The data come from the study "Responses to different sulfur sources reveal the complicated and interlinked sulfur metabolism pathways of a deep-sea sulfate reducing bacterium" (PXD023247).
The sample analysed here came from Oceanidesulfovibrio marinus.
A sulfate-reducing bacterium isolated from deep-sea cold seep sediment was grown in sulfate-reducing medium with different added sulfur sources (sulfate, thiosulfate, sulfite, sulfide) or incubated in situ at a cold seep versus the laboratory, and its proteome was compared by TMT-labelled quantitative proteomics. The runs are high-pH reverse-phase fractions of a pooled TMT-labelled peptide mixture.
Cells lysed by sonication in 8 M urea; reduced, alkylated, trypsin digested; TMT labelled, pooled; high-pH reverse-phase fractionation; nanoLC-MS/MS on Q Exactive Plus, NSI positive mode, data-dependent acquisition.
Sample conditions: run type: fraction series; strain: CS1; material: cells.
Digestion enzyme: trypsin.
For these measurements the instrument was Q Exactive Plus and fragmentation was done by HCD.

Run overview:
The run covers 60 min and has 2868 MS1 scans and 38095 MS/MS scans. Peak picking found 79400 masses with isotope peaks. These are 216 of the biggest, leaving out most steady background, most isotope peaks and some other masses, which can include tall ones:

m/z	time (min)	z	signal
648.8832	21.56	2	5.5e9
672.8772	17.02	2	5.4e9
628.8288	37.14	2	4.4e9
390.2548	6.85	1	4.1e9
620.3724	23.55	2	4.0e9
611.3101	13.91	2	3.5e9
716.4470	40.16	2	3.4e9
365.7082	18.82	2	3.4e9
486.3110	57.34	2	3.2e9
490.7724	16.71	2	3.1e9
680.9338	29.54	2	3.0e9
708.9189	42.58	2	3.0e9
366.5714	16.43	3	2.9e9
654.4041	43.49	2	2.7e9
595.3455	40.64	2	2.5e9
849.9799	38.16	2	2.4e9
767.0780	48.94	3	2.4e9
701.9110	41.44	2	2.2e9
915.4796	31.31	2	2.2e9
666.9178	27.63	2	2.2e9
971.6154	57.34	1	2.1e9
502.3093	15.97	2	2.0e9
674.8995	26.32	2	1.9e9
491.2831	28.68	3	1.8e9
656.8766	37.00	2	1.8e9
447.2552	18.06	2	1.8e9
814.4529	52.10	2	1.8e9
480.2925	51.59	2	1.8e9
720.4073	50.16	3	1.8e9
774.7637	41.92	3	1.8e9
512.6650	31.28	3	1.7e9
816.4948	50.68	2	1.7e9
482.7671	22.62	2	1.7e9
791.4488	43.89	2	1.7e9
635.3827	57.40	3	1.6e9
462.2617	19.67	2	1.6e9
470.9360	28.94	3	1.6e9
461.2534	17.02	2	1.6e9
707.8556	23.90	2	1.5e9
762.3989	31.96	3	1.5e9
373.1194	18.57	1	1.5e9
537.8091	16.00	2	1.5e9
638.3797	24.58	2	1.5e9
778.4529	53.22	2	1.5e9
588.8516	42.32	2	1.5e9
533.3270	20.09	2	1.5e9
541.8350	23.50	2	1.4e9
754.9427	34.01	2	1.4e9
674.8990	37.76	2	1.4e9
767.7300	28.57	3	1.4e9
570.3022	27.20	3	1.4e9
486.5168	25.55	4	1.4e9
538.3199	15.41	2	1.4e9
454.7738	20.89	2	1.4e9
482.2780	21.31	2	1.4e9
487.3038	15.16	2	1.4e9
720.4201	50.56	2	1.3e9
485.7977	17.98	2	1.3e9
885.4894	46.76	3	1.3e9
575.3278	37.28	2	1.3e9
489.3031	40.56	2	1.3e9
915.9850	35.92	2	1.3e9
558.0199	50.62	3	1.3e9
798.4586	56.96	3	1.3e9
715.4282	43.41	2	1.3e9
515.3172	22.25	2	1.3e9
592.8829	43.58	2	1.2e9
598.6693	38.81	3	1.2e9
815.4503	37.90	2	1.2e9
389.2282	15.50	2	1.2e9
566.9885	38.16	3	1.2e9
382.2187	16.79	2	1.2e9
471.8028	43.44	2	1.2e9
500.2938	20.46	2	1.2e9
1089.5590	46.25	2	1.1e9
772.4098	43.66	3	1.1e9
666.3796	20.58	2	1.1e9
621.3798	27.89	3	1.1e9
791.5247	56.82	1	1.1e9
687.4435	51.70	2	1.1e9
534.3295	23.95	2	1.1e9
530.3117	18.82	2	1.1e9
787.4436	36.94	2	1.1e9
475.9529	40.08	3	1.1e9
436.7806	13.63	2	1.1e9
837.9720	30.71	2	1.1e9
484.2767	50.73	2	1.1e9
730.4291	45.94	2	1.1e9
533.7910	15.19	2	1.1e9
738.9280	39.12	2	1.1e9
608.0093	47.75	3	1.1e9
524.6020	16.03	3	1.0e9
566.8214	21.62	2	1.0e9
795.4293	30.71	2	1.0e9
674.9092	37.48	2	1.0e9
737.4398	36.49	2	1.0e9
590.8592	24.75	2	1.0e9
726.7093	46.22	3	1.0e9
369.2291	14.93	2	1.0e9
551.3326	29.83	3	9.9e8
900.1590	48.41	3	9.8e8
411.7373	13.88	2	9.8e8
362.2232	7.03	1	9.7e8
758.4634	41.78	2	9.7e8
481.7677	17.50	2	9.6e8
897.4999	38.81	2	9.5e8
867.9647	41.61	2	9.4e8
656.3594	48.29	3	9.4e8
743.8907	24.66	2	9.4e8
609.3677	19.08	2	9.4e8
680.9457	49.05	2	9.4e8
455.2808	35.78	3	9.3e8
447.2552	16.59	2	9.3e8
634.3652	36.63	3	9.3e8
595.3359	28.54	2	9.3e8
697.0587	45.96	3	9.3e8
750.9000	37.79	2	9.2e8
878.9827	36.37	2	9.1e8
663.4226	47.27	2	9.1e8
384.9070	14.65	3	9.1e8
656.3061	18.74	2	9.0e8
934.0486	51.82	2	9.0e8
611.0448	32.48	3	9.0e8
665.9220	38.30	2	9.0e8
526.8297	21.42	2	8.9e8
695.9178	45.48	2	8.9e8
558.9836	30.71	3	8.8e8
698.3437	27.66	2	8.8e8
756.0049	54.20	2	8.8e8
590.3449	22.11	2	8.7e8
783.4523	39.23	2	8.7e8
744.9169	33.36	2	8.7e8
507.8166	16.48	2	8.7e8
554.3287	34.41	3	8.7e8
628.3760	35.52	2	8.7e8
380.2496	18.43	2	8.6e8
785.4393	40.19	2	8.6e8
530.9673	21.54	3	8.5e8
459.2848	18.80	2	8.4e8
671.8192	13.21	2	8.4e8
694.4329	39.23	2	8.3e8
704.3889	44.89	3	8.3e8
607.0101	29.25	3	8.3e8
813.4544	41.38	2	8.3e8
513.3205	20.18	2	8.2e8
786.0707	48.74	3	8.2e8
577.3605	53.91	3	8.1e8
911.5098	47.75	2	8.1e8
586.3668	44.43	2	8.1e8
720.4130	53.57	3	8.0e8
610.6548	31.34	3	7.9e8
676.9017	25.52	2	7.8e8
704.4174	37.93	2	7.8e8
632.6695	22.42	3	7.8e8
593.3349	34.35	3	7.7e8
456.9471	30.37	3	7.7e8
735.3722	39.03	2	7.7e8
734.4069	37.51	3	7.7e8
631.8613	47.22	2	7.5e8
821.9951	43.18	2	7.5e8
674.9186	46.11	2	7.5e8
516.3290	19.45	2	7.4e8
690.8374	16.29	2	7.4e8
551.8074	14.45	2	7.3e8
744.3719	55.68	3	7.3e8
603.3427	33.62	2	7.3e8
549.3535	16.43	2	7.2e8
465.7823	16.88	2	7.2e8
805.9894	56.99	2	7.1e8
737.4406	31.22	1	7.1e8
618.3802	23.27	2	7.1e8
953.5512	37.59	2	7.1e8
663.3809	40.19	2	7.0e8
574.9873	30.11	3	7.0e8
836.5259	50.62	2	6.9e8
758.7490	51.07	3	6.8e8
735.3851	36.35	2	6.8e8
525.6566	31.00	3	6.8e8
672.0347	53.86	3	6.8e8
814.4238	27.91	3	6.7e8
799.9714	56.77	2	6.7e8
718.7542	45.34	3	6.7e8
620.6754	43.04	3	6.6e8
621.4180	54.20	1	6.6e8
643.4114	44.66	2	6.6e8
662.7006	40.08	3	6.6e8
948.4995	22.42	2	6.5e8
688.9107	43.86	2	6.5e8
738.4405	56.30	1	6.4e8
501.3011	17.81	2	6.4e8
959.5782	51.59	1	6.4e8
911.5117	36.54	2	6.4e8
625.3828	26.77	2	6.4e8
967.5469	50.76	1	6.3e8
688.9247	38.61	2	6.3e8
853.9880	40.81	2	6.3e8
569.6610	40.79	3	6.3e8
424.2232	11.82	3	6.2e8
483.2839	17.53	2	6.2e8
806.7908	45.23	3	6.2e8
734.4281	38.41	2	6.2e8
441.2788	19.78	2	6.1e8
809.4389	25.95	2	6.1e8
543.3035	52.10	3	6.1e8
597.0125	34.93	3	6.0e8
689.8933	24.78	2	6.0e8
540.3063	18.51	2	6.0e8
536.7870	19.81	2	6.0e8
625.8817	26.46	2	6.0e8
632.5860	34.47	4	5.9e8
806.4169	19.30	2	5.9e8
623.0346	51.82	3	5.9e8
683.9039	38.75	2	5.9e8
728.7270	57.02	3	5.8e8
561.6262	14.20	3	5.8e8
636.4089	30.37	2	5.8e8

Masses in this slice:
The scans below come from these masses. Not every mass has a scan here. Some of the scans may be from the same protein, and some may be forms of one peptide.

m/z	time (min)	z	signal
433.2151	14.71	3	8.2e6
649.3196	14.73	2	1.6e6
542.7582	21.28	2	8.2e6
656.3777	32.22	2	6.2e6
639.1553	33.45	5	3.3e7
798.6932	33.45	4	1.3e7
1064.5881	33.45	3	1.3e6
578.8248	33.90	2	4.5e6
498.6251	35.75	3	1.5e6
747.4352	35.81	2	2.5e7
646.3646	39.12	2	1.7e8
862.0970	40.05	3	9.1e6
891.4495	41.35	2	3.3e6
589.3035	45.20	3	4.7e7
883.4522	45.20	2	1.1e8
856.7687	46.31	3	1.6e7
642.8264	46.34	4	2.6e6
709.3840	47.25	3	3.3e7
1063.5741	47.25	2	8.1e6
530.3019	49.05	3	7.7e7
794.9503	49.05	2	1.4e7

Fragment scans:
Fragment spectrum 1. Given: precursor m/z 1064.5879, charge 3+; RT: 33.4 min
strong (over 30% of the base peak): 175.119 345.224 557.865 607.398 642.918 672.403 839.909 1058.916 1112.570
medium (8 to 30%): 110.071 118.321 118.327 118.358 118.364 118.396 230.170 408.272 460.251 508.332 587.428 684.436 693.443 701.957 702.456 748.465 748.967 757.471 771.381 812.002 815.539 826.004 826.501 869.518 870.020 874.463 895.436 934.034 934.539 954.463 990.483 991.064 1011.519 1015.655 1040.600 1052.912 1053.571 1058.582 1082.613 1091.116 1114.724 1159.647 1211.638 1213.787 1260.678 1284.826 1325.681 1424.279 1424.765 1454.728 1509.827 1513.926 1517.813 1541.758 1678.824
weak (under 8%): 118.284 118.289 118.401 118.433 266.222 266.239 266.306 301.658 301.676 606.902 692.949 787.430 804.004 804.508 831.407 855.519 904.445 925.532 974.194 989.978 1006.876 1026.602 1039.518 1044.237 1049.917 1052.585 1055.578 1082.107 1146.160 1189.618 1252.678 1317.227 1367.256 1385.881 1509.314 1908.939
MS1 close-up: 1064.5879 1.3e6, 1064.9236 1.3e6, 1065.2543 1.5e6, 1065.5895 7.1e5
Identified fragments:
175.12,y1 +R
345.22,y3 +AV
460.25,y4 +D
672.40,y6 +LV
787.43,y7 +D
874.46,y8 +S
1011.52,y9 +H
1112.57,y10 +T
1211.64,y11 +V
1325.68,y12 +N
1454.73,y13 +E
1541.76,y14 +S
771.38,y14++
1678.82,y15 +H
839.91,y15++
954.46,y17++ +TQ
989.98,y18++ +A
1039.52,y19++ +V
587.43,b1 +[+229.1629]-K[+229.1629]
815.54,b3 +ID
408.27,b3++
1015.66,b5 +TV
508.33,b5++
1114.72,b6 +V
557.87,b6++
1213.79,b7 +V
607.40,b7++
1284.83,b8 +A
642.92,b8++
1385.88,b9 +T
693.44,b9++
1513.93,b10 +Q
757.47,b10++
826.00,b11++ +H
869.52,b12++ +S
934.03,b13++ +E
991.06,b14++ +N
1040.60,b15++ +V
1091.12,b16++ +T
1159.65,b17++ +H
1260.68,b19++ +SD
1317.23,b20++ +L
1424.28,b22++ +VD
1509.31,b24++ +AV
895.44,y16-NH3++
684.44,b9-H2O++
748.47,b10-H2O++
925.53,b13-NH3++
1082.11,b16-H2O++
1082.61,b16-NH3++
1058.58,p-H2O+++
1058.92,p-NH3+++
110.07,H immonium
230.17,intact tag
748.97,b10-H2O++ iso1
826.50,b11++ iso1
870.02,b12++ iso1
934.54,b13++ iso1
990.48,y18++ iso1
1509.83,b24++ iso1
Rank 1: [+229.1629]-K[+229.1629]IDTVVVATQHSENVTHSDLVDAVR, probability 0.99
From: S-adenosylmethionine synthase (metK, A0A6P1ZJX8)

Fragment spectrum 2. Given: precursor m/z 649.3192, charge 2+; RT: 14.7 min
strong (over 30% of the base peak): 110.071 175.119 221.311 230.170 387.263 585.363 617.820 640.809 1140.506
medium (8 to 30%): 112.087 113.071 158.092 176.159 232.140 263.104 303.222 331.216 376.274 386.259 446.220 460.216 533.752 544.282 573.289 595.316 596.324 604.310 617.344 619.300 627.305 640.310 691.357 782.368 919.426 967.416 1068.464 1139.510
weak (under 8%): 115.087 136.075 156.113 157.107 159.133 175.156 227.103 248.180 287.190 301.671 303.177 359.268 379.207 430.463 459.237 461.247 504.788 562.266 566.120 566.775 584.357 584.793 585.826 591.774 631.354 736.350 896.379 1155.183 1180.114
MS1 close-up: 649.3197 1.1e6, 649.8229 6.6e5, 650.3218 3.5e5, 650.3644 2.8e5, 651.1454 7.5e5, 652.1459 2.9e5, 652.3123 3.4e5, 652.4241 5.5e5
Identified fragments:
175.12,y1 +R
232.14,y2 +G
379.21,y3 +F
573.29,y5 +GH
736.35,y6 +Y
896.38,y7 +C[+57.0215]
967.42,y8 +A
331.22,b1 +[+229.1629]-T
782.37,b5
919.43,b6 +H
460.22,b6++
533.75,b7++ +F
562.27,b8++ +G
157.11,y1-H2O
158.09,y1-NH3
303.22,a1
640.31,p-H2O++
640.81,p-NH3++
110.07,H immonium
112.09,R-NH3 immonium
136.08,Y immonium
230.17,intact tag
Rank 1: [+229.1629]-TAC[+57.0215]YGHFGR, probability 0.99
From: S-adenosylmethionine synthase (metK, A0A6P1ZJX8)

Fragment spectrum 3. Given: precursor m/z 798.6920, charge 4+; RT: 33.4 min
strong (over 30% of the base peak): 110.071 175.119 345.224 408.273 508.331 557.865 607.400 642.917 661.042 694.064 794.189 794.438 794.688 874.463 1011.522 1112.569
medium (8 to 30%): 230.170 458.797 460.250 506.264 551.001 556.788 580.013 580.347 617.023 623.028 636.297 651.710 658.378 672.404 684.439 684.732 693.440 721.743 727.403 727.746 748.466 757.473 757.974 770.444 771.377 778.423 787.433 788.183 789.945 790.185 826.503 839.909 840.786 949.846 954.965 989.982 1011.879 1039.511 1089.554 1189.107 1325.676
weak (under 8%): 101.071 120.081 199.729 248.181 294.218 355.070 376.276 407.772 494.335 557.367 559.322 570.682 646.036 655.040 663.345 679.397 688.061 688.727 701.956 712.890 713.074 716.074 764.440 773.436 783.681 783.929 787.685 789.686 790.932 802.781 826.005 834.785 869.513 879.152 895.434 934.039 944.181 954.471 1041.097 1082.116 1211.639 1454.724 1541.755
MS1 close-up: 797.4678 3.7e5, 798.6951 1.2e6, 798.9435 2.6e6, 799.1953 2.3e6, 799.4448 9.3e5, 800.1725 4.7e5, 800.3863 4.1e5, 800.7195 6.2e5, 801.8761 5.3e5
Same neutral mass as scan 1, in a different charge state and at about the same time. The peaks in common include that scan's y12, y13, y14, y14++, y15++, y17++, y18++ and y19++.
Identified fragments:
175.12,y1 +R
345.22,y3 +AV
460.25,y4 +D
559.32,y5 +V
672.40,y6 +L
787.43,y7 +D
874.46,y8 +S
1011.52,y9 +H
506.26,y9++
1112.57,y10 +T
556.79,y10++
1211.64,y11 +V
1325.68,y12 +N
663.35,y12++
1454.72,y13 +E
1541.76,y14 +S
771.38,y14++
839.91,y15++ +H
954.47,y17++ +TQ
989.98,y18++ +A
1039.51,y19++ +V
1189.11,y22++ +TVV
294.22,b1++ +[+229.1629]-K[+229.1629]
408.27,b3++ +ID
458.80,b4++ +T
508.33,b5++ +V
557.87,b6++ +V
607.40,b7++ +V
642.92,b8++ +A
693.44,b9++ +T
757.47,b10++ +Q
826.01,b11++ +H
551.00,b11+++
869.51,b12++ +S
580.01,b12+++
934.04,b13++ +E
623.03,b13+++
661.04,b14+++ +N
694.06,b15+++ +V
727.75,b16+++ +T
773.44,b17+++ +H
840.79,b19+++ +SD
949.85,b22+++ +LVD
895.43,y16-NH3++
684.44,b9-H2O++
748.47,b10-H2O++
1082.12,b16-H2O++
794.19,p-H2O++++
794.44,p-NH3++++
101.07,Q immonium
110.07,H immonium
230.17,intact tag
580.35,b12+++ iso1
757.97,b10++ iso1
794.69,p-NH3++++ iso1
826.50,b11++ iso1
954.97,y17++ iso1
Rank 1: [+229.1629]-K[+229.1629]IDTVVVATQHSENVTHSDLVDAVR, probability 0.99
From: S-adenosylmethionine synthase (metK, A0A6P1ZJX8)

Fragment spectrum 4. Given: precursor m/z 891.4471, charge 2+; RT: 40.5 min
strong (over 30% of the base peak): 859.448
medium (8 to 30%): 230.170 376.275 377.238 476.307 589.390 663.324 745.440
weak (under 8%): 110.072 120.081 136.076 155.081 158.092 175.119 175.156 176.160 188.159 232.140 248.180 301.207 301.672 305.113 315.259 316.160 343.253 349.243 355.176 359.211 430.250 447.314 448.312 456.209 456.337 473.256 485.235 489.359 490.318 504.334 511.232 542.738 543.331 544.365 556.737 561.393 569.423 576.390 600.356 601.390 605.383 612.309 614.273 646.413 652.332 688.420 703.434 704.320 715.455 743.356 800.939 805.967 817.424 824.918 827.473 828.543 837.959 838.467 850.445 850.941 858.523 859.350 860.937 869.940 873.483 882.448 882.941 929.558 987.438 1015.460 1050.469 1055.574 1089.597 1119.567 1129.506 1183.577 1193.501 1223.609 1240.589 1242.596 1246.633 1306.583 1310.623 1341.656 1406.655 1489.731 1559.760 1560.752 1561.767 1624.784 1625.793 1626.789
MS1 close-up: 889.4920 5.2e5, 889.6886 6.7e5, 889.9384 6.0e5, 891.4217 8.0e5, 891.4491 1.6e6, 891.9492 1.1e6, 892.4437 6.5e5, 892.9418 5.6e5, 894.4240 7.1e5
Identified fragments:
175.12,y1 +R
232.14,y2 +G
663.32,y6
1193.50,y12
1306.58,y13 +I
377.24,b1 +[+229.1629]-F
476.31,b2 +V
589.39,b3 +I
646.41,b4 +G
703.43,b5 +G
1119.57,b9
158.09,y1-NH3
316.16,y3-NH3
1015.46,y10-CH4SO
1129.51,y12-CH4SO
1242.60,y13-CH4SO
1341.66,y14-CH4SO
1055.57,b9-CH4SO
349.24,a1
448.31,a2
561.39,a3
859.45,p-CH4SO++
882.45,p-H2O++
882.94,p-NH3++
120.08,F immonium
230.17,intact tag
Rank 1: [+229.1629]-FVIGGPM[+15.9949]GDC[+57.0215]GLTGR, probability 0.99
From: S-adenosylmethionine synthase (metK, A0A6P1ZJX8)

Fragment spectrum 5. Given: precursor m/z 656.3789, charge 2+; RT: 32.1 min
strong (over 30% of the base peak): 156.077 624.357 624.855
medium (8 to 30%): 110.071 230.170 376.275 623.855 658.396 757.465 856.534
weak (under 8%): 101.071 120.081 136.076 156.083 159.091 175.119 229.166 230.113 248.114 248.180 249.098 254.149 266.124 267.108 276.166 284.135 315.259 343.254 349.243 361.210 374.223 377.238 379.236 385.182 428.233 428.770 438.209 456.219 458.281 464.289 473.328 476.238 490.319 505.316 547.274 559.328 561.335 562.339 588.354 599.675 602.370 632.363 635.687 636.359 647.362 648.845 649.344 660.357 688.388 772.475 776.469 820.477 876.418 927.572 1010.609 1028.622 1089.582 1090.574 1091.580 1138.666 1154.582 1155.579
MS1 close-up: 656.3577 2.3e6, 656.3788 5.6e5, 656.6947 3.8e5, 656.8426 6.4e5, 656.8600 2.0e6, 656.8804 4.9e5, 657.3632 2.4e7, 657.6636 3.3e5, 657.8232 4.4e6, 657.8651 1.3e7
Identified fragments:
156.08,y1 +H
284.14,y2 +Q
385.18,y3 +T
456.22,y4 +A
343.25,b1 +[+229.1629]-I
458.28,b2 +D
559.33,b3 +T
658.40,b4 +V
757.47,b5 +V
856.53,b6 +V
927.57,b7 +A
1028.62,b8 +T
266.12,y2-H2O
267.11,y2-NH3
438.21,y4-H2O
1010.61,b8-H2O
1138.67,b9-H2O
315.26,a1
101.07,Q immonium
110.07,H immonium
230.17,intact tag
Rank 1: [+229.1629]-IDTVVVATQH, probability 0.99
From: S-adenosylmethionine synthase (metK, A0A6P1ZJX8)

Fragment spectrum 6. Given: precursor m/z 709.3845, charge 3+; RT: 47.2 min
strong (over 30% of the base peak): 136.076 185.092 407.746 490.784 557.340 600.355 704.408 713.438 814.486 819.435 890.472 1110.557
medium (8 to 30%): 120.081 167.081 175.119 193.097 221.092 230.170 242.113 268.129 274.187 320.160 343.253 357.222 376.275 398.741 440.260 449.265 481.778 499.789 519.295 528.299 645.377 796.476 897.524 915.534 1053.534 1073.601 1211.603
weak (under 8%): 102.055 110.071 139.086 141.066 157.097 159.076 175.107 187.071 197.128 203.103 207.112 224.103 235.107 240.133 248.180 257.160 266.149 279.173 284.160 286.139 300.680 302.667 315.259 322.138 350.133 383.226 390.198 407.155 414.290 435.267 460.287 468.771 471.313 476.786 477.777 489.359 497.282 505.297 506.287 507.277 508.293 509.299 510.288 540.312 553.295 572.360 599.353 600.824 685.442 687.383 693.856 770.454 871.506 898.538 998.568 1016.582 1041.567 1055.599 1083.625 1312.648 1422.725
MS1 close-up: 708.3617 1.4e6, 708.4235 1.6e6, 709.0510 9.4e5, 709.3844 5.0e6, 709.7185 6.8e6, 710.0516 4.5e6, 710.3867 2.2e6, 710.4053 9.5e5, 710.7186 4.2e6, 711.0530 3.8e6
Identified fragments:
175.12,y1 +R
274.19,y2 +V
460.29,y4 +SV
557.34,y5 +P
279.17,y5++
704.41,y6 +F
819.44,y7 +D
890.47,y8 +A
1053.53,y9 +Y
1110.56,y10 +G
1211.60,y11 +T
1312.65,y12 +T
343.25,b1 +[+229.1629]-I
414.29,b2 +A
471.31,b3 +G
600.36,b4 +E
713.44,b5 +I
814.49,b6 +T
915.53,b7 +T
1016.58,b8 +T
1073.60,b9 +G
1422.73,b12 +YAD
257.16,y2-NH3
540.31,y5-NH3
687.38,y6-NH3
796.48,b6-H2O
897.52,b7-H2O
998.57,b8-H2O
1055.60,b9-H2O
315.26,a1
572.36,a4
685.44,a5
141.07,int(TG-H2O)
157.10,int(PS-CO)
159.08,int(TG)
167.08,int(PS-H2O)
175.11,int(TT-CO)
185.09,int(PS)
187.07,int(GE)
193.10,int(GY-CO)
203.10,int(TT)
207.11,int(YA-CO)
221.09,int(GY)
235.11,int(YA)
266.15,int(PSV-H2O)
284.16,int(PSV)
322.14,int(TGY)
350.13,int(YAD)
383.23,int(PSVV)
407.16,int(GYAD)
102.06,E immonium
120.08,F immonium
136.08,Y immonium
230.17,intact tag
Rank 1: [+229.1629]-IAGEITTTGYADFPSVVR, probability 0.99
From: S-adenosylmethionine synthase (metK, A0A6P1ZJX8)

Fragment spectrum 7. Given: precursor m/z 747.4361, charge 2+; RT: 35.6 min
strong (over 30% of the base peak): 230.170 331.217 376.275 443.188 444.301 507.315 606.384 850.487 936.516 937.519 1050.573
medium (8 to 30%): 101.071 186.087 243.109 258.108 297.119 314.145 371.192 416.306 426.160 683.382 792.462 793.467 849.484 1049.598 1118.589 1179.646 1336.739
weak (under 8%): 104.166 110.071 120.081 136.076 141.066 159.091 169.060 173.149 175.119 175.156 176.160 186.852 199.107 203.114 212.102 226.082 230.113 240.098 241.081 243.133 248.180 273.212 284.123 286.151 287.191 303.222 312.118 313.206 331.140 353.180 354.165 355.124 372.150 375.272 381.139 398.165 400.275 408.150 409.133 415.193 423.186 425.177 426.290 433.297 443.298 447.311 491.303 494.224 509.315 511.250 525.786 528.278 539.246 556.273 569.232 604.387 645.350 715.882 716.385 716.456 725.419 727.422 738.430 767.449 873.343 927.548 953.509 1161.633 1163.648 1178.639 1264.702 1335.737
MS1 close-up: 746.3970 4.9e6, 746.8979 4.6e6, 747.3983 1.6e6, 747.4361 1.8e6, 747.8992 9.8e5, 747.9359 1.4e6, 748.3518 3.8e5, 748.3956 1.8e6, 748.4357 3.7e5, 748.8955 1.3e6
Identified fragments:
376.28,y1 +K[+229.1629]
491.30,y2 +D
604.39,y3 +L
767.45,y4 +Y
953.51,y6 +GE
1050.57,y7 +P
525.79,y7++
1163.65,y8 +I
331.22,b1 +[+229.1629]-T
444.30,b2 +I
727.42,b5 +PGE
1118.59,b8 +YLD
426.29,b2-H2O
303.22,a1
416.31,a2
738.43,p-H2O++
284.12,int(PGE)
136.08,Y immonium
230.17,intact tag
Rank 1: [+229.1629]-TIPGEYLDK[+229.1629], probability 0.99
From: S-adenosylmethionine synthase (metK, A0A6P1ZJX8)

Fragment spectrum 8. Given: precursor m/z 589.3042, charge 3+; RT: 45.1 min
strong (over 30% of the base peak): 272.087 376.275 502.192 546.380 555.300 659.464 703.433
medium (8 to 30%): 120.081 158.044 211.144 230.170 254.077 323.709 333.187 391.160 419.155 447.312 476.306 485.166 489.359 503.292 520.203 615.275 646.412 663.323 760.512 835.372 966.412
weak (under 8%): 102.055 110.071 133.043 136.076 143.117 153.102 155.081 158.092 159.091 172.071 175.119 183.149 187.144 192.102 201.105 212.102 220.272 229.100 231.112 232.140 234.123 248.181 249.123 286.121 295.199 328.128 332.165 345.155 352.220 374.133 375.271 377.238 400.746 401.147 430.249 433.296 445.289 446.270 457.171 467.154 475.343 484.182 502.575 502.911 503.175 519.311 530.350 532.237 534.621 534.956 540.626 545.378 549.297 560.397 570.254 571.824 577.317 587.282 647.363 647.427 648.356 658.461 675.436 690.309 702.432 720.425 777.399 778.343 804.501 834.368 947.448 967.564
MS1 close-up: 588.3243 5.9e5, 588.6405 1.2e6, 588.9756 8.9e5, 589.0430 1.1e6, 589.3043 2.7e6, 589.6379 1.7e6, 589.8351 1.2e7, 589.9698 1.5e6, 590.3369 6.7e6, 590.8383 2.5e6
Compared with scan 4, the neutral mass is about 15.99 Da lighter. Recurring here: scan 4's b1, b2, b4, b5, y1, y2 and y6.
Identified fragments:
175.12,y1 +R
232.14,y2 +G
333.19,y3 +T
446.27,y4 +L
503.29,y5 +G
663.32,y6 +C[+57.0215]
332.17,y6++
778.34,y7 +D
835.37,y8 +G
966.41,y9 +M
532.24,y10++ +P
377.24,b1 +[+229.1629]-F
476.31,b2 +V
646.41,b4 +IG
703.43,b5 +G
158.09,y1-NH3
675.44,a5
212.10,int(GGP)
286.12,int(GPM)
401.15,int(PMGD)
120.08,F immonium
133.04,C(cam) immonium
230.17,intact tag
Rank 1: [+229.1629]-FVIGGPMGDC[+57.0215]GLTGR, probability 0.99
From: S-adenosylmethionine synthase (metK, A0A6P1ZJX8)

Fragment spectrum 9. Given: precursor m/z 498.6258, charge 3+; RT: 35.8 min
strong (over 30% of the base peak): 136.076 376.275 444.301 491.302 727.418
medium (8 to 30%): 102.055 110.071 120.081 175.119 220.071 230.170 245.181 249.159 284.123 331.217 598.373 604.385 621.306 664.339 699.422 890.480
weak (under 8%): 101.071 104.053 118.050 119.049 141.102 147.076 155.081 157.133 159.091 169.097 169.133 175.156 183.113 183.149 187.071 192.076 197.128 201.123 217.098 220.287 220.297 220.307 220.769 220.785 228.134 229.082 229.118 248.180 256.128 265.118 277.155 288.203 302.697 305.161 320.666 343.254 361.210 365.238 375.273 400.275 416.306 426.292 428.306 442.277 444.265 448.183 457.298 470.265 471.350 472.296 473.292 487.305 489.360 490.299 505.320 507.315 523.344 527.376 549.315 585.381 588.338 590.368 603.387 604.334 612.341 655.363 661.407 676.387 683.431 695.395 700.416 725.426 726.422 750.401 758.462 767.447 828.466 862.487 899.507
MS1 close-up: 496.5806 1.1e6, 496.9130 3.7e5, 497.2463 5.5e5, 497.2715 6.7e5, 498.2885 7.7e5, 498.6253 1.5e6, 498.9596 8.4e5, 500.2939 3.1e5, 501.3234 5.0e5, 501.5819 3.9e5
The same neutral mass as scan 7, at another charge and at about the same time. Recurring here: scan 7's b1, b2, b5, y1, y2, y3 and y4.
Identified fragments:
376.28,y1 +K[+229.1629]
491.30,y2 +D
604.39,y3 +L
302.70,y3++
767.45,y4 +Y
331.22,b1 +[+229.1629]-T
444.30,b2 +I
598.37,b4 +PG
727.42,b5 +E
890.48,b6 +Y
473.29,y2-H2O
426.29,b2-H2O
523.34,b3-H2O
416.31,a2
699.42,a5
862.49,a6
155.08,int(PG)
187.07,int(GE)
201.12,int(LD-CO)
229.12,int(LD)
249.16,int(YL-CO)
277.16,int(YL)
284.12,int(PGE)
102.06,E immonium
136.08,Y immonium
230.17,intact tag
Rank 1: [+229.1629]-TIPGEYLDK[+229.1629], probability 0.99
From: S-adenosylmethionine synthase (metK, A0A6P1ZJX8)

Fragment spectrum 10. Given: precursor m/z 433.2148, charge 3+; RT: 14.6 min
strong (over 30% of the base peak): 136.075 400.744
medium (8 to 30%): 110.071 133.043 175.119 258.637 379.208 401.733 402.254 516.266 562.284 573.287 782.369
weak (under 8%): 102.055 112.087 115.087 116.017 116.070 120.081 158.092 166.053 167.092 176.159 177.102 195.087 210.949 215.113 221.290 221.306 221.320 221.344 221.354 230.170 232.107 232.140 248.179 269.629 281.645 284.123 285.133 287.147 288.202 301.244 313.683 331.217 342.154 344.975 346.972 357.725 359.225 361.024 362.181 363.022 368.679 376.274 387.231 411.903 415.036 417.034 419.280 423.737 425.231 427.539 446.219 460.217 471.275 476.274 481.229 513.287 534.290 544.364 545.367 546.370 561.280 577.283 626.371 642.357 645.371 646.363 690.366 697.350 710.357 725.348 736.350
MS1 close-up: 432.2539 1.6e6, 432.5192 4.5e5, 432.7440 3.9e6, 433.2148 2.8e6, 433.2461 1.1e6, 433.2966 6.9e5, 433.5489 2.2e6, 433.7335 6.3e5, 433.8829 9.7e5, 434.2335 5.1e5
The same neutral mass as scan 2, in a different charge state and at about the same time. Shared peaks include scan 2's b1, b5, b6++, y1, y2, y3, y5 and y6.
Identified fragments:
175.12,y1 +R
232.14,y2 +G
379.21,y3 +F
516.27,y4 +H
258.64,y4++
573.29,y5 +G
287.15,y5++
736.35,y6 +Y
368.68,y6++
331.22,b1 +[+229.1629]-T
402.25,b2 +A
562.28,b3 +C[+57.0215]
725.35,b4 +Y
782.37,b5 +G
460.22,b6++ +H
158.09,y1-NH3
215.11,y2-NH3
362.18,y3-NH3
534.29,a3
697.35,a4
427.54,p-NH3+++
167.09,int(GH-CO)
195.09,int(GH)
285.13,int(HF)
342.15,int(GHF)
110.07,H immonium
112.09,R-NH3 immonium
120.08,F immonium
133.04,C(cam) immonium
136.08,Y immonium
230.17,intact tag
Rank 1: [+229.1629]-TAC[+57.0215]YGHFGR, probability 0.99
From: S-adenosylmethionine synthase (metK, A0A6P1ZJX8)

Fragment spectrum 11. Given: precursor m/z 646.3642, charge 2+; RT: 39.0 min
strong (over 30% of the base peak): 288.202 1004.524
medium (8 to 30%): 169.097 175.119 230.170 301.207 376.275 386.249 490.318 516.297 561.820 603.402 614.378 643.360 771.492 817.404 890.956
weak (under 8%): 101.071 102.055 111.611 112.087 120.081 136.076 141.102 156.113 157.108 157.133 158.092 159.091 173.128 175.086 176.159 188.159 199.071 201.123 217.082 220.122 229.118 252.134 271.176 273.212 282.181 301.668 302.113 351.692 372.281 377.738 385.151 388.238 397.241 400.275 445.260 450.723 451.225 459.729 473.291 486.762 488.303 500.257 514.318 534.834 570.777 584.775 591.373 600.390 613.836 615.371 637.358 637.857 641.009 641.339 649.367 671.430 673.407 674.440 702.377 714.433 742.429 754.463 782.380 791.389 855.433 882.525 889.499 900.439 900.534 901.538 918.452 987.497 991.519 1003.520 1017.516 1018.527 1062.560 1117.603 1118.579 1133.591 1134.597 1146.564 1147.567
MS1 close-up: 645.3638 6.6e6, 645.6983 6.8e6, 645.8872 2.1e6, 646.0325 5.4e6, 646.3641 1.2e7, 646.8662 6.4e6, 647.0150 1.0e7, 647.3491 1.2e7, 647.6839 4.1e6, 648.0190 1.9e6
Identified fragments:
175.12,y1 +R
288.20,y2 +L
649.37,y5 +VFD
991.52,y8 +VNE
301.21,b1 +[+229.1629]-A
400.28,b2 +V
514.32,b3 +N
643.36,b4 +E
742.43,b5 +V
889.50,b6 +F
1004.52,b7 +D
1117.60,b8 +L
157.11,y1-H2O
158.09,y1-NH3
271.18,y2-NH3
987.50,b7-NH3
273.21,a1
372.28,a2
714.43,a5
637.36,p-H2O++
102.06,E immonium
112.09,R-NH3 immonium
120.08,F immonium
230.17,intact tag
637.86,p-H2O++ iso1
Rank 1: [+229.1629]-AVNEVFDLR, probability 0.99
From: S-adenosylmethionine synthase (metK, A0A6P1ZJX8)

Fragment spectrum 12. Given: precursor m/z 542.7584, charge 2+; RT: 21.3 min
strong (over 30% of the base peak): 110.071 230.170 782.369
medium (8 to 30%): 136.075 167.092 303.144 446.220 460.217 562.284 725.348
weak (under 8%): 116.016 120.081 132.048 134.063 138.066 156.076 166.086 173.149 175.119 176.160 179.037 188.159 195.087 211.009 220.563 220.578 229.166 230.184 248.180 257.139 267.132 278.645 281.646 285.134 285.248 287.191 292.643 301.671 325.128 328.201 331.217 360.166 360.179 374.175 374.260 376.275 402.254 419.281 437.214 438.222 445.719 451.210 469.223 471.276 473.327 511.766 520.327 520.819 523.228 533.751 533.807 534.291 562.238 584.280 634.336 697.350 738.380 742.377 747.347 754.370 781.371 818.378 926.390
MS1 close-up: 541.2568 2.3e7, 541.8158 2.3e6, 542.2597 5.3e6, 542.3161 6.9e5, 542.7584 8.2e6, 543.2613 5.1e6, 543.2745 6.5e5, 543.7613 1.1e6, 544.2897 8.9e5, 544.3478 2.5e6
Relative to scan 10, this peptide measures about 213.12 Da lighter. Shared peaks include that scan's b1, b2, b3, b4, b5 and b6++. Moved by the same mass: that scan's y3 to 166.09 (y1 here), y4 to 303.14 (y2 here), y5 to 360.17 (y3 here), y6 to 523.23 (y4 here).
Identified fragments:
166.09,y1 +F
303.14,y2 +H
360.17,y3 +G
523.23,y4 +Y
331.22,b1 +[+229.1629]-T
402.25,b2 +A
562.28,b3 +C[+57.0215]
725.35,b4 +Y
782.37,b5 +G
460.22,b6++ +H
285.13,y2-H2O
451.21,b6-H2O++
374.26,a2
534.29,a3
697.35,a4
754.37,a5
533.75,p-H2O++
167.09,int(GH-CO)
195.09,int(GH)
110.07,H immonium
120.08,F immonium
136.08,Y immonium
230.17,intact tag
Rank 1: [+229.1629]-TAC[+57.0215]YGHF, probability 0.98
From: S-adenosylmethionine synthase (metK, A0A6P1ZJX8)

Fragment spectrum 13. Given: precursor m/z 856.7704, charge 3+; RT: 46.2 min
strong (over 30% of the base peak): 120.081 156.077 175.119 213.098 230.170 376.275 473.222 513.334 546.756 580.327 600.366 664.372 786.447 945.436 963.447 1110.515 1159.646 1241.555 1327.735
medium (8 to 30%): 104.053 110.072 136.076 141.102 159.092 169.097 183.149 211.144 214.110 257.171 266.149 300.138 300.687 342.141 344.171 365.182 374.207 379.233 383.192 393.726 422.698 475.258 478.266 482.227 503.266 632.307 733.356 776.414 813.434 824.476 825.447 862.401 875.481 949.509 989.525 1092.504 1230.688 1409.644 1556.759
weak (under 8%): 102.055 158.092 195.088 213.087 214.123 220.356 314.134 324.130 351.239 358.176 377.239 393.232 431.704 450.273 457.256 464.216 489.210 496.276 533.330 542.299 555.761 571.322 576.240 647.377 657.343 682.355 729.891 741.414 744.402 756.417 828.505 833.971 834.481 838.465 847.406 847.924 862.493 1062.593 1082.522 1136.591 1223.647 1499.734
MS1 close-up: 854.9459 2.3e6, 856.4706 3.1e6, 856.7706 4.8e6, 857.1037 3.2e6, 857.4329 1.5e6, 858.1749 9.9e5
Identified fragments:
376.28,y1 +K[+229.1629]
513.33,y2 +H
257.17,y2++
600.37,y3 +S
300.69,y3++
786.45,y4 +W
393.73,y4++
949.51,y5 +Y
475.26,y5++
1062.59,y6 +I
1159.65,y7 +P
580.33,y7++
1230.69,y8 +A
1327.74,y9 +P
664.37,y9++
729.89,y10++ +M
503.27,b3 +[+229.1629]-ASD
632.31,b4 +E
733.36,b5 +T
862.40,b6 +E
963.45,b7 +T
1110.52,b8 +F
1241.56,b9 +M
1409.64,b11 +PA
571.32,y7-H2O++
1082.52,y16-NH3++
945.44,b7-H2O
1092.50,b8-H2O
141.10,int(PA-CO)
169.10,int(PA)
183.15,int(PI-CO)
211.14,int(PI)
266.15,int(PAP)
300.14,int(MPA)
374.21,int(PIY)
379.23,int(PAPI)
542.30,int(PAPIY)
102.06,E immonium
104.05,M immonium
110.07,H immonium
120.08,F immonium
136.08,Y immonium
159.09,W immonium
230.17,intact tag
Rank 1: [+229.1629]-ASDETETFMPAPIYWSHK[+229.1629], probability 0.99
From: S-adenosylmethionine synthase (metK, A0A6P1ZJX8)

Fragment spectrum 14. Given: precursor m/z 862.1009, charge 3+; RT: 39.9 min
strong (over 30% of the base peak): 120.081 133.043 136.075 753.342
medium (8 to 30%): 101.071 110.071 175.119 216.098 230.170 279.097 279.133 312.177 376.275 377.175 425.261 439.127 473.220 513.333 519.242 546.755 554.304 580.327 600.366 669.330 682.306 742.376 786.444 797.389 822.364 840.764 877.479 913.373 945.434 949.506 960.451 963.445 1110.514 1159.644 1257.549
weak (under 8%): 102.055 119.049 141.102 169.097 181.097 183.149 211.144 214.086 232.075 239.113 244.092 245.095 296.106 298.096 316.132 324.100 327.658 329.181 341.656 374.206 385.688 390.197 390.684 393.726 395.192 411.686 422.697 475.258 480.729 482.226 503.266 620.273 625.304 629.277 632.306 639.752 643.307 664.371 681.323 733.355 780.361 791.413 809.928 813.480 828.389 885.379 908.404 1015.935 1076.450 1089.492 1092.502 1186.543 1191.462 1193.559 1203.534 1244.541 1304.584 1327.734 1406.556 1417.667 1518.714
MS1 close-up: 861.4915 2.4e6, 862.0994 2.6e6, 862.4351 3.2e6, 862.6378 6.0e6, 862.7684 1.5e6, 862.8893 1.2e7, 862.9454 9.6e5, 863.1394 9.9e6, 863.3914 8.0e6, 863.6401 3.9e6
Relative to scan 13, the neutral mass is about 15.99 Da heavier. Recurring here: scan 13's y4, y4++, y5, y5++, y7, y7++, y9 and y9++. Moved by the same mass: that scan's b9 to 1257.55.
Identified fragments:
376.28,y1 +K[+229.1629]
513.33,y2 +H
600.37,y3 +S
786.44,y4 +W
393.73,y4++
949.51,y5 +Y
475.26,y5++
1159.64,y7 +PI
580.33,y7++
1327.73,y9 +PA
664.37,y9++
503.27,b3 +[+229.1629]-ASD
632.31,b4 +E
733.36,b5 +T
963.45,b7 +ET
1110.51,b8 +F
1257.55,b9 +M[+15.9949]
945.43,b7-H2O
1092.50,b8-H2O
840.76,p-CH4SO+++
316.13,int(M[+15.9949]PA)
374.21,int(PIY)
102.06,E immonium
110.07,H immonium
120.08,F immonium
136.08,Y immonium
230.17,intact tag
Rank 1: [+229.1629]-ASDETETFM[+15.9949]PAPIYWSHK[+229.1629], probability 0.99
From: S-adenosylmethionine synthase (metK, A0A6P1ZJX8)

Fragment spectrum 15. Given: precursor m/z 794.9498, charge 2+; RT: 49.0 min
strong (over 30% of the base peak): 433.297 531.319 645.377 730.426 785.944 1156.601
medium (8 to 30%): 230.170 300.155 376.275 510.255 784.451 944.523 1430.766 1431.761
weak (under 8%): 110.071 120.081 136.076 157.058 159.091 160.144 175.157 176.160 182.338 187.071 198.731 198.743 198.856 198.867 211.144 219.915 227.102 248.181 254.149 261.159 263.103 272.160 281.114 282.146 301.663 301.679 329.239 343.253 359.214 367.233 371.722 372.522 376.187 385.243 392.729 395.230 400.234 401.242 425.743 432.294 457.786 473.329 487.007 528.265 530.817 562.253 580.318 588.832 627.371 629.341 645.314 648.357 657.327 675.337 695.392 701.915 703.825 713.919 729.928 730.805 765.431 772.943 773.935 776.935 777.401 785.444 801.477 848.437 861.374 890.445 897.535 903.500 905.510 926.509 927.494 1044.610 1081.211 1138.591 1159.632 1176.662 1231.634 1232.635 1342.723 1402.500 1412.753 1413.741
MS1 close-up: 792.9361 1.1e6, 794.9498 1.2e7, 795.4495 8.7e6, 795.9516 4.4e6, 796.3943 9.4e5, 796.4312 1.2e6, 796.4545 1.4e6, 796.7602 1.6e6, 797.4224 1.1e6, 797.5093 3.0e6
Identified fragments:
376.28,y1 +K[+229.1629]
433.30,y2 +G
645.38,y4 +PD
801.48,y5 +R
457.79,y6++ +L
531.32,y7++ +F
1176.66,y8 +D
588.83,y8++
701.92,y10++ +IL
730.43,y11++ +G
187.07,b2 +EG
300.16,b3 +I
528.27,b5 +LD
675.34,b6 +F
944.52,b8 +LR
1156.60,b10 +PD
627.37,y4-H2O
784.45,y5-NH3
897.54,y6-NH3
1044.61,y7-NH3
1159.63,y8-NH3
580.32,y8-NH3++
282.15,b3-H2O
395.23,b4-H2O
510.26,b5-H2O
657.33,b6-H2O
926.51,b8-H2O
927.49,b8-NH3
1138.59,b10-H2O
272.16,a3
785.94,p-H2O++
261.16,int(FL)
263.10,int(DF)
376.19,int(LDF)
120.08,F immonium
230.17,intact tag
Rank 1: EGILDFLRPDGK[+229.1629], probability 0.99
From: S-adenosylmethionine synthase (metK, A0A6P1ZJX8)

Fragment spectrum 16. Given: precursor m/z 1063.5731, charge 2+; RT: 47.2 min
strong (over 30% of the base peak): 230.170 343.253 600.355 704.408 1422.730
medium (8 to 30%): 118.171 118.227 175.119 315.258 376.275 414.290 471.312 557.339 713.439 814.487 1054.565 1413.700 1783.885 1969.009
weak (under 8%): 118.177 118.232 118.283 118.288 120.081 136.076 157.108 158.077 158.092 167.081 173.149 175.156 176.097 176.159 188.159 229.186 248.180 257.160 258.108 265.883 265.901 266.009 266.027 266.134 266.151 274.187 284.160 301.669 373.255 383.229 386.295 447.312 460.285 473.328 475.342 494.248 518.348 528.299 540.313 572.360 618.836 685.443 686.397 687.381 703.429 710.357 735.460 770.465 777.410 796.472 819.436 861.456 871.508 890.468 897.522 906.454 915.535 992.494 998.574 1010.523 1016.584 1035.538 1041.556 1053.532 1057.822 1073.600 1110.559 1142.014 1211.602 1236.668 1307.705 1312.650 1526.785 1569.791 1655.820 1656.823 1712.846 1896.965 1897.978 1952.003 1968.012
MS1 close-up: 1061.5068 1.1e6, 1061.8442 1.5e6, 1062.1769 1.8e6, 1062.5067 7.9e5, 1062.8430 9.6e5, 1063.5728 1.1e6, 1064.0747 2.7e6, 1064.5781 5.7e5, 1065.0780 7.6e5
Same neutral mass as scan 6, in a different charge state and at about the same time. Recurring here: scan 6's y5, y6, y7, y8, y9, y10, y11 and y12.
Identified fragments:
175.12,y1 +R
274.19,y2 +V
373.26,y3 +V
460.29,y4 +S
557.34,y5 +P
704.41,y6 +F
819.44,y7 +D
890.47,y8 +A
1053.53,y9 +Y
1110.56,y10 +G
1211.60,y11 +T
1312.65,y12 +T
1413.70,y13 +T
1526.79,y14 +I
1655.82,y15 +E
1712.85,y16 +G
1783.89,y17 +A
343.25,b1 +[+229.1629]-I
414.29,b2 +A
471.31,b3 +G
600.36,b4 +E
713.44,b5 +I
814.49,b6 +T
915.54,b7 +T
1016.58,b8 +T
1073.60,b9 +G
1236.67,b10 +Y
1307.71,b11 +A
1422.73,b12 +D
1569.79,b13 +F
1952.00,b17
157.11,y1-H2O
158.09,y1-NH3
257.16,y2-NH3
540.31,y5-NH3
686.40,y6-H2O
687.38,y6-NH3
796.47,b6-H2O
897.52,b7-H2O
998.57,b8-H2O
315.26,a1
386.30,a2
572.36,a4
685.44,a5
1054.57,p-H2O++
258.11,int(AGE)
266.15,int(PSV-H2O)
284.16,int(PSV)
383.23,int(PSVV)
120.08,F immonium
136.08,Y immonium
230.17,intact tag
1656.82,y15 iso1
Rank 1: [+229.1629]-IAGEITTTGYADFPSVVR, probability 0.99
From: S-adenosylmethionine synthase (metK, A0A6P1ZJX8)

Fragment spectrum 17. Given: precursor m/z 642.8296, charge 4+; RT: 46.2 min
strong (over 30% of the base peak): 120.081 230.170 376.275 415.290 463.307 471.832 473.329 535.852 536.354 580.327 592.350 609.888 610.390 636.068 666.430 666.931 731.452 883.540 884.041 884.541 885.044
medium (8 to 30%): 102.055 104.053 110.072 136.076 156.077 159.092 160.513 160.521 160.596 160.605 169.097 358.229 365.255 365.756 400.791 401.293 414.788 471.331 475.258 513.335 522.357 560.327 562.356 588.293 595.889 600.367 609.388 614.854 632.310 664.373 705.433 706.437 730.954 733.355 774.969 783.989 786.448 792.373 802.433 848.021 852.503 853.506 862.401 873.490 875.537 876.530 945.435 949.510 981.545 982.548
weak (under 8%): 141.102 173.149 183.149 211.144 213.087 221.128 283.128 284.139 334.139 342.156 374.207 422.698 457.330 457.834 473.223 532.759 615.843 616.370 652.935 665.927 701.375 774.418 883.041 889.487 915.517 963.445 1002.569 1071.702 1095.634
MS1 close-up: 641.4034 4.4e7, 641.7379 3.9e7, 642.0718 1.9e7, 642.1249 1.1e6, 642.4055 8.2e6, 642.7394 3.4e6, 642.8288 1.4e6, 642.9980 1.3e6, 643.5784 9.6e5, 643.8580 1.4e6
Same neutral mass as scan 13, in a different charge state and at about the same time. The peaks in common include scan 13's y1, y2, y3, y4, y5, y5++, y7++ and y9++.
Identified fragments:
376.28,y1 +K[+229.1629]
513.34,y2 +H
600.37,y3 +S
786.45,y4 +W
949.51,y5 +Y
475.26,y5++
580.33,y7++ +PI
615.84,y8++ +A
664.37,y9++ +P
632.31,b4
733.36,b5 +T
862.40,b6 +E
963.45,b7 +T
945.44,b7-H2O
102.06,E immonium
104.05,M immonium
110.07,H immonium
120.08,F immonium
136.08,Y immonium
159.09,W immonium
230.17,intact tag
Rank 1: [+229.1629]-ASDETETFMPAPIYWSHK[+229.1629], probability 0.99
From: S-adenosylmethionine synthase (metK, A0A6P1ZJX8)

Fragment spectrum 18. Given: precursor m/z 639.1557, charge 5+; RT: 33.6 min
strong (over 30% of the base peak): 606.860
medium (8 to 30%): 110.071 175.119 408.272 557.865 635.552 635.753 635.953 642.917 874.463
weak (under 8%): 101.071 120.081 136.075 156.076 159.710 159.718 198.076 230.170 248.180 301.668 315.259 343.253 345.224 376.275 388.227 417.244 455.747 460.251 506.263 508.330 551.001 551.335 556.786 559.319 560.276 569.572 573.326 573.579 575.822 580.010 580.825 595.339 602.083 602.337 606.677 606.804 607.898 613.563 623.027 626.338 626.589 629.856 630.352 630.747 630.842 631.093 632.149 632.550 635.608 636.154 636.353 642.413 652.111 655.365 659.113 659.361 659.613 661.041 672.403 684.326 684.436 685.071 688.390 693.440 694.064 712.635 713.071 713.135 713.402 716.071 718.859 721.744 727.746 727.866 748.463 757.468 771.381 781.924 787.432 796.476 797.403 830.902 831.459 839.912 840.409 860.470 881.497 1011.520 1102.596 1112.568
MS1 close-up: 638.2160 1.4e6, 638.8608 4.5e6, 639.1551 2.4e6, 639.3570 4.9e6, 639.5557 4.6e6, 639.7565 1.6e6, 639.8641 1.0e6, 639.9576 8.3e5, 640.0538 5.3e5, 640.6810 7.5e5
Same neutral mass as scan 1, at another charge and at about the same time. Recurring here: that scan's y4, y6, y7, y8, y9, y10, y14++ and y15++.
Identified fragments:
175.12,y1 +R
345.22,y3 +AV
460.25,y4 +D
559.32,y5 +V
672.40,y6 +L
787.43,y7 +D
874.46,y8 +S
1011.52,y9 +H
506.26,y9++
1112.57,y10 +T
556.79,y10++
727.87,y13++ +ENV
771.38,y14++ +S
839.91,y15++ +H
560.28,y15+++
408.27,b3++ +[+229.1629]-K[+229.1629]ID
508.33,b5++ +TV
557.87,b6++ +V
642.92,b8++ +VA
693.44,b9++ +T
757.47,b10++ +Q
551.00,b11+++ +H
580.01,b12+++ +S
623.03,b13+++ +E
661.04,b14+++ +N
694.06,b15+++ +V
727.75,b16+++ +T
718.86,y13-H2O++
830.90,y15-H2O++
684.44,b9-H2O++
748.46,b10-H2O++
635.55,p-H2O^5
635.75,p-NH3^5
101.07,Q immonium
110.07,H immonium
230.17,intact tag
551.34,b11+++ iso1
635.95,p-NH3^5 iso1
636.15,p-NH3^5 iso2
636.35,p-NH3^5 iso3
840.41,y15++ iso1
Rank 1: [+229.1629]-K[+229.1629]IDTVVVATQHSENVTHSDLVDAVR, probability 0.98
From: S-adenosylmethionine synthase (metK, A0A6P1ZJX8)

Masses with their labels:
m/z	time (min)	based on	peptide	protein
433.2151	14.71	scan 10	[+229.1629]-TAC[+57.0215]YGHFGR	metK
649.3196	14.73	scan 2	[+229.1629]-TAC[+57.0215]YGHFGR	metK
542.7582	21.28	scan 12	[+229.1629]-TAC[+57.0215]YGHF	metK
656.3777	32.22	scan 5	[+229.1629]-IDTVVVATQH	metK
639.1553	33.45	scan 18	[+229.1629]-K[+229.1629]IDTVVVATQHSENVTHSDLVDAVR	metK
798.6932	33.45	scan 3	[+229.1629]-K[+229.1629]IDTVVVATQHSENVTHSDLVDAVR	metK
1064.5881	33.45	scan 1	[+229.1629]-K[+229.1629]IDTVVVATQHSENVTHSDLVDAVR	metK
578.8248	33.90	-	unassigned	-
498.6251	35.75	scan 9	[+229.1629]-TIPGEYLDK[+229.1629]	metK
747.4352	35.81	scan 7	[+229.1629]-TIPGEYLDK[+229.1629]	metK
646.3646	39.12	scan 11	[+229.1629]-AVNEVFDLR	metK
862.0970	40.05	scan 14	[+229.1629]-ASDETETFM[+15.9949]PAPIYWSHK[+229.1629]	metK
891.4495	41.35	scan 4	[+229.1629]-FVIGGPM[+15.9949]GDC[+57.0215]GLTGR	metK
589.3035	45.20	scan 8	[+229.1629]-FVIGGPMGDC[+57.0215]GLTGR	metK
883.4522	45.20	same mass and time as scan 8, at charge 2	[+229.1629]-FVIGGPMGDC[+57.0215]GLTGR	metK
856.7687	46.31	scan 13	[+229.1629]-ASDETETFMPAPIYWSHK[+229.1629]	metK
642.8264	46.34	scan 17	[+229.1629]-ASDETETFMPAPIYWSHK[+229.1629]	metK
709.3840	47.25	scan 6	[+229.1629]-IAGEITTTGYADFPSVVR	metK
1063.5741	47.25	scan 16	[+229.1629]-IAGEITTTGYADFPSVVR	metK
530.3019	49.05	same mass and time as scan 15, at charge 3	EGILDFLRPDGK[+229.1629]	metK
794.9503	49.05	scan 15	EGILDFLRPDGK[+229.1629]	metK

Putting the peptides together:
- Scans 1, 2, 3, 4, 5, 6, 7, 8, 9, 10, 11, 12, 13, 14, 15, 16, 17 and 18: 10 peptides of S-adenosylmethionine synthase (metK, A0A6P1ZJX8). These scans cover residues 57-74, 131-148, 159-170, 184-208, 215-223, 235-249, 333-341 and 359-367 of its 389 residues.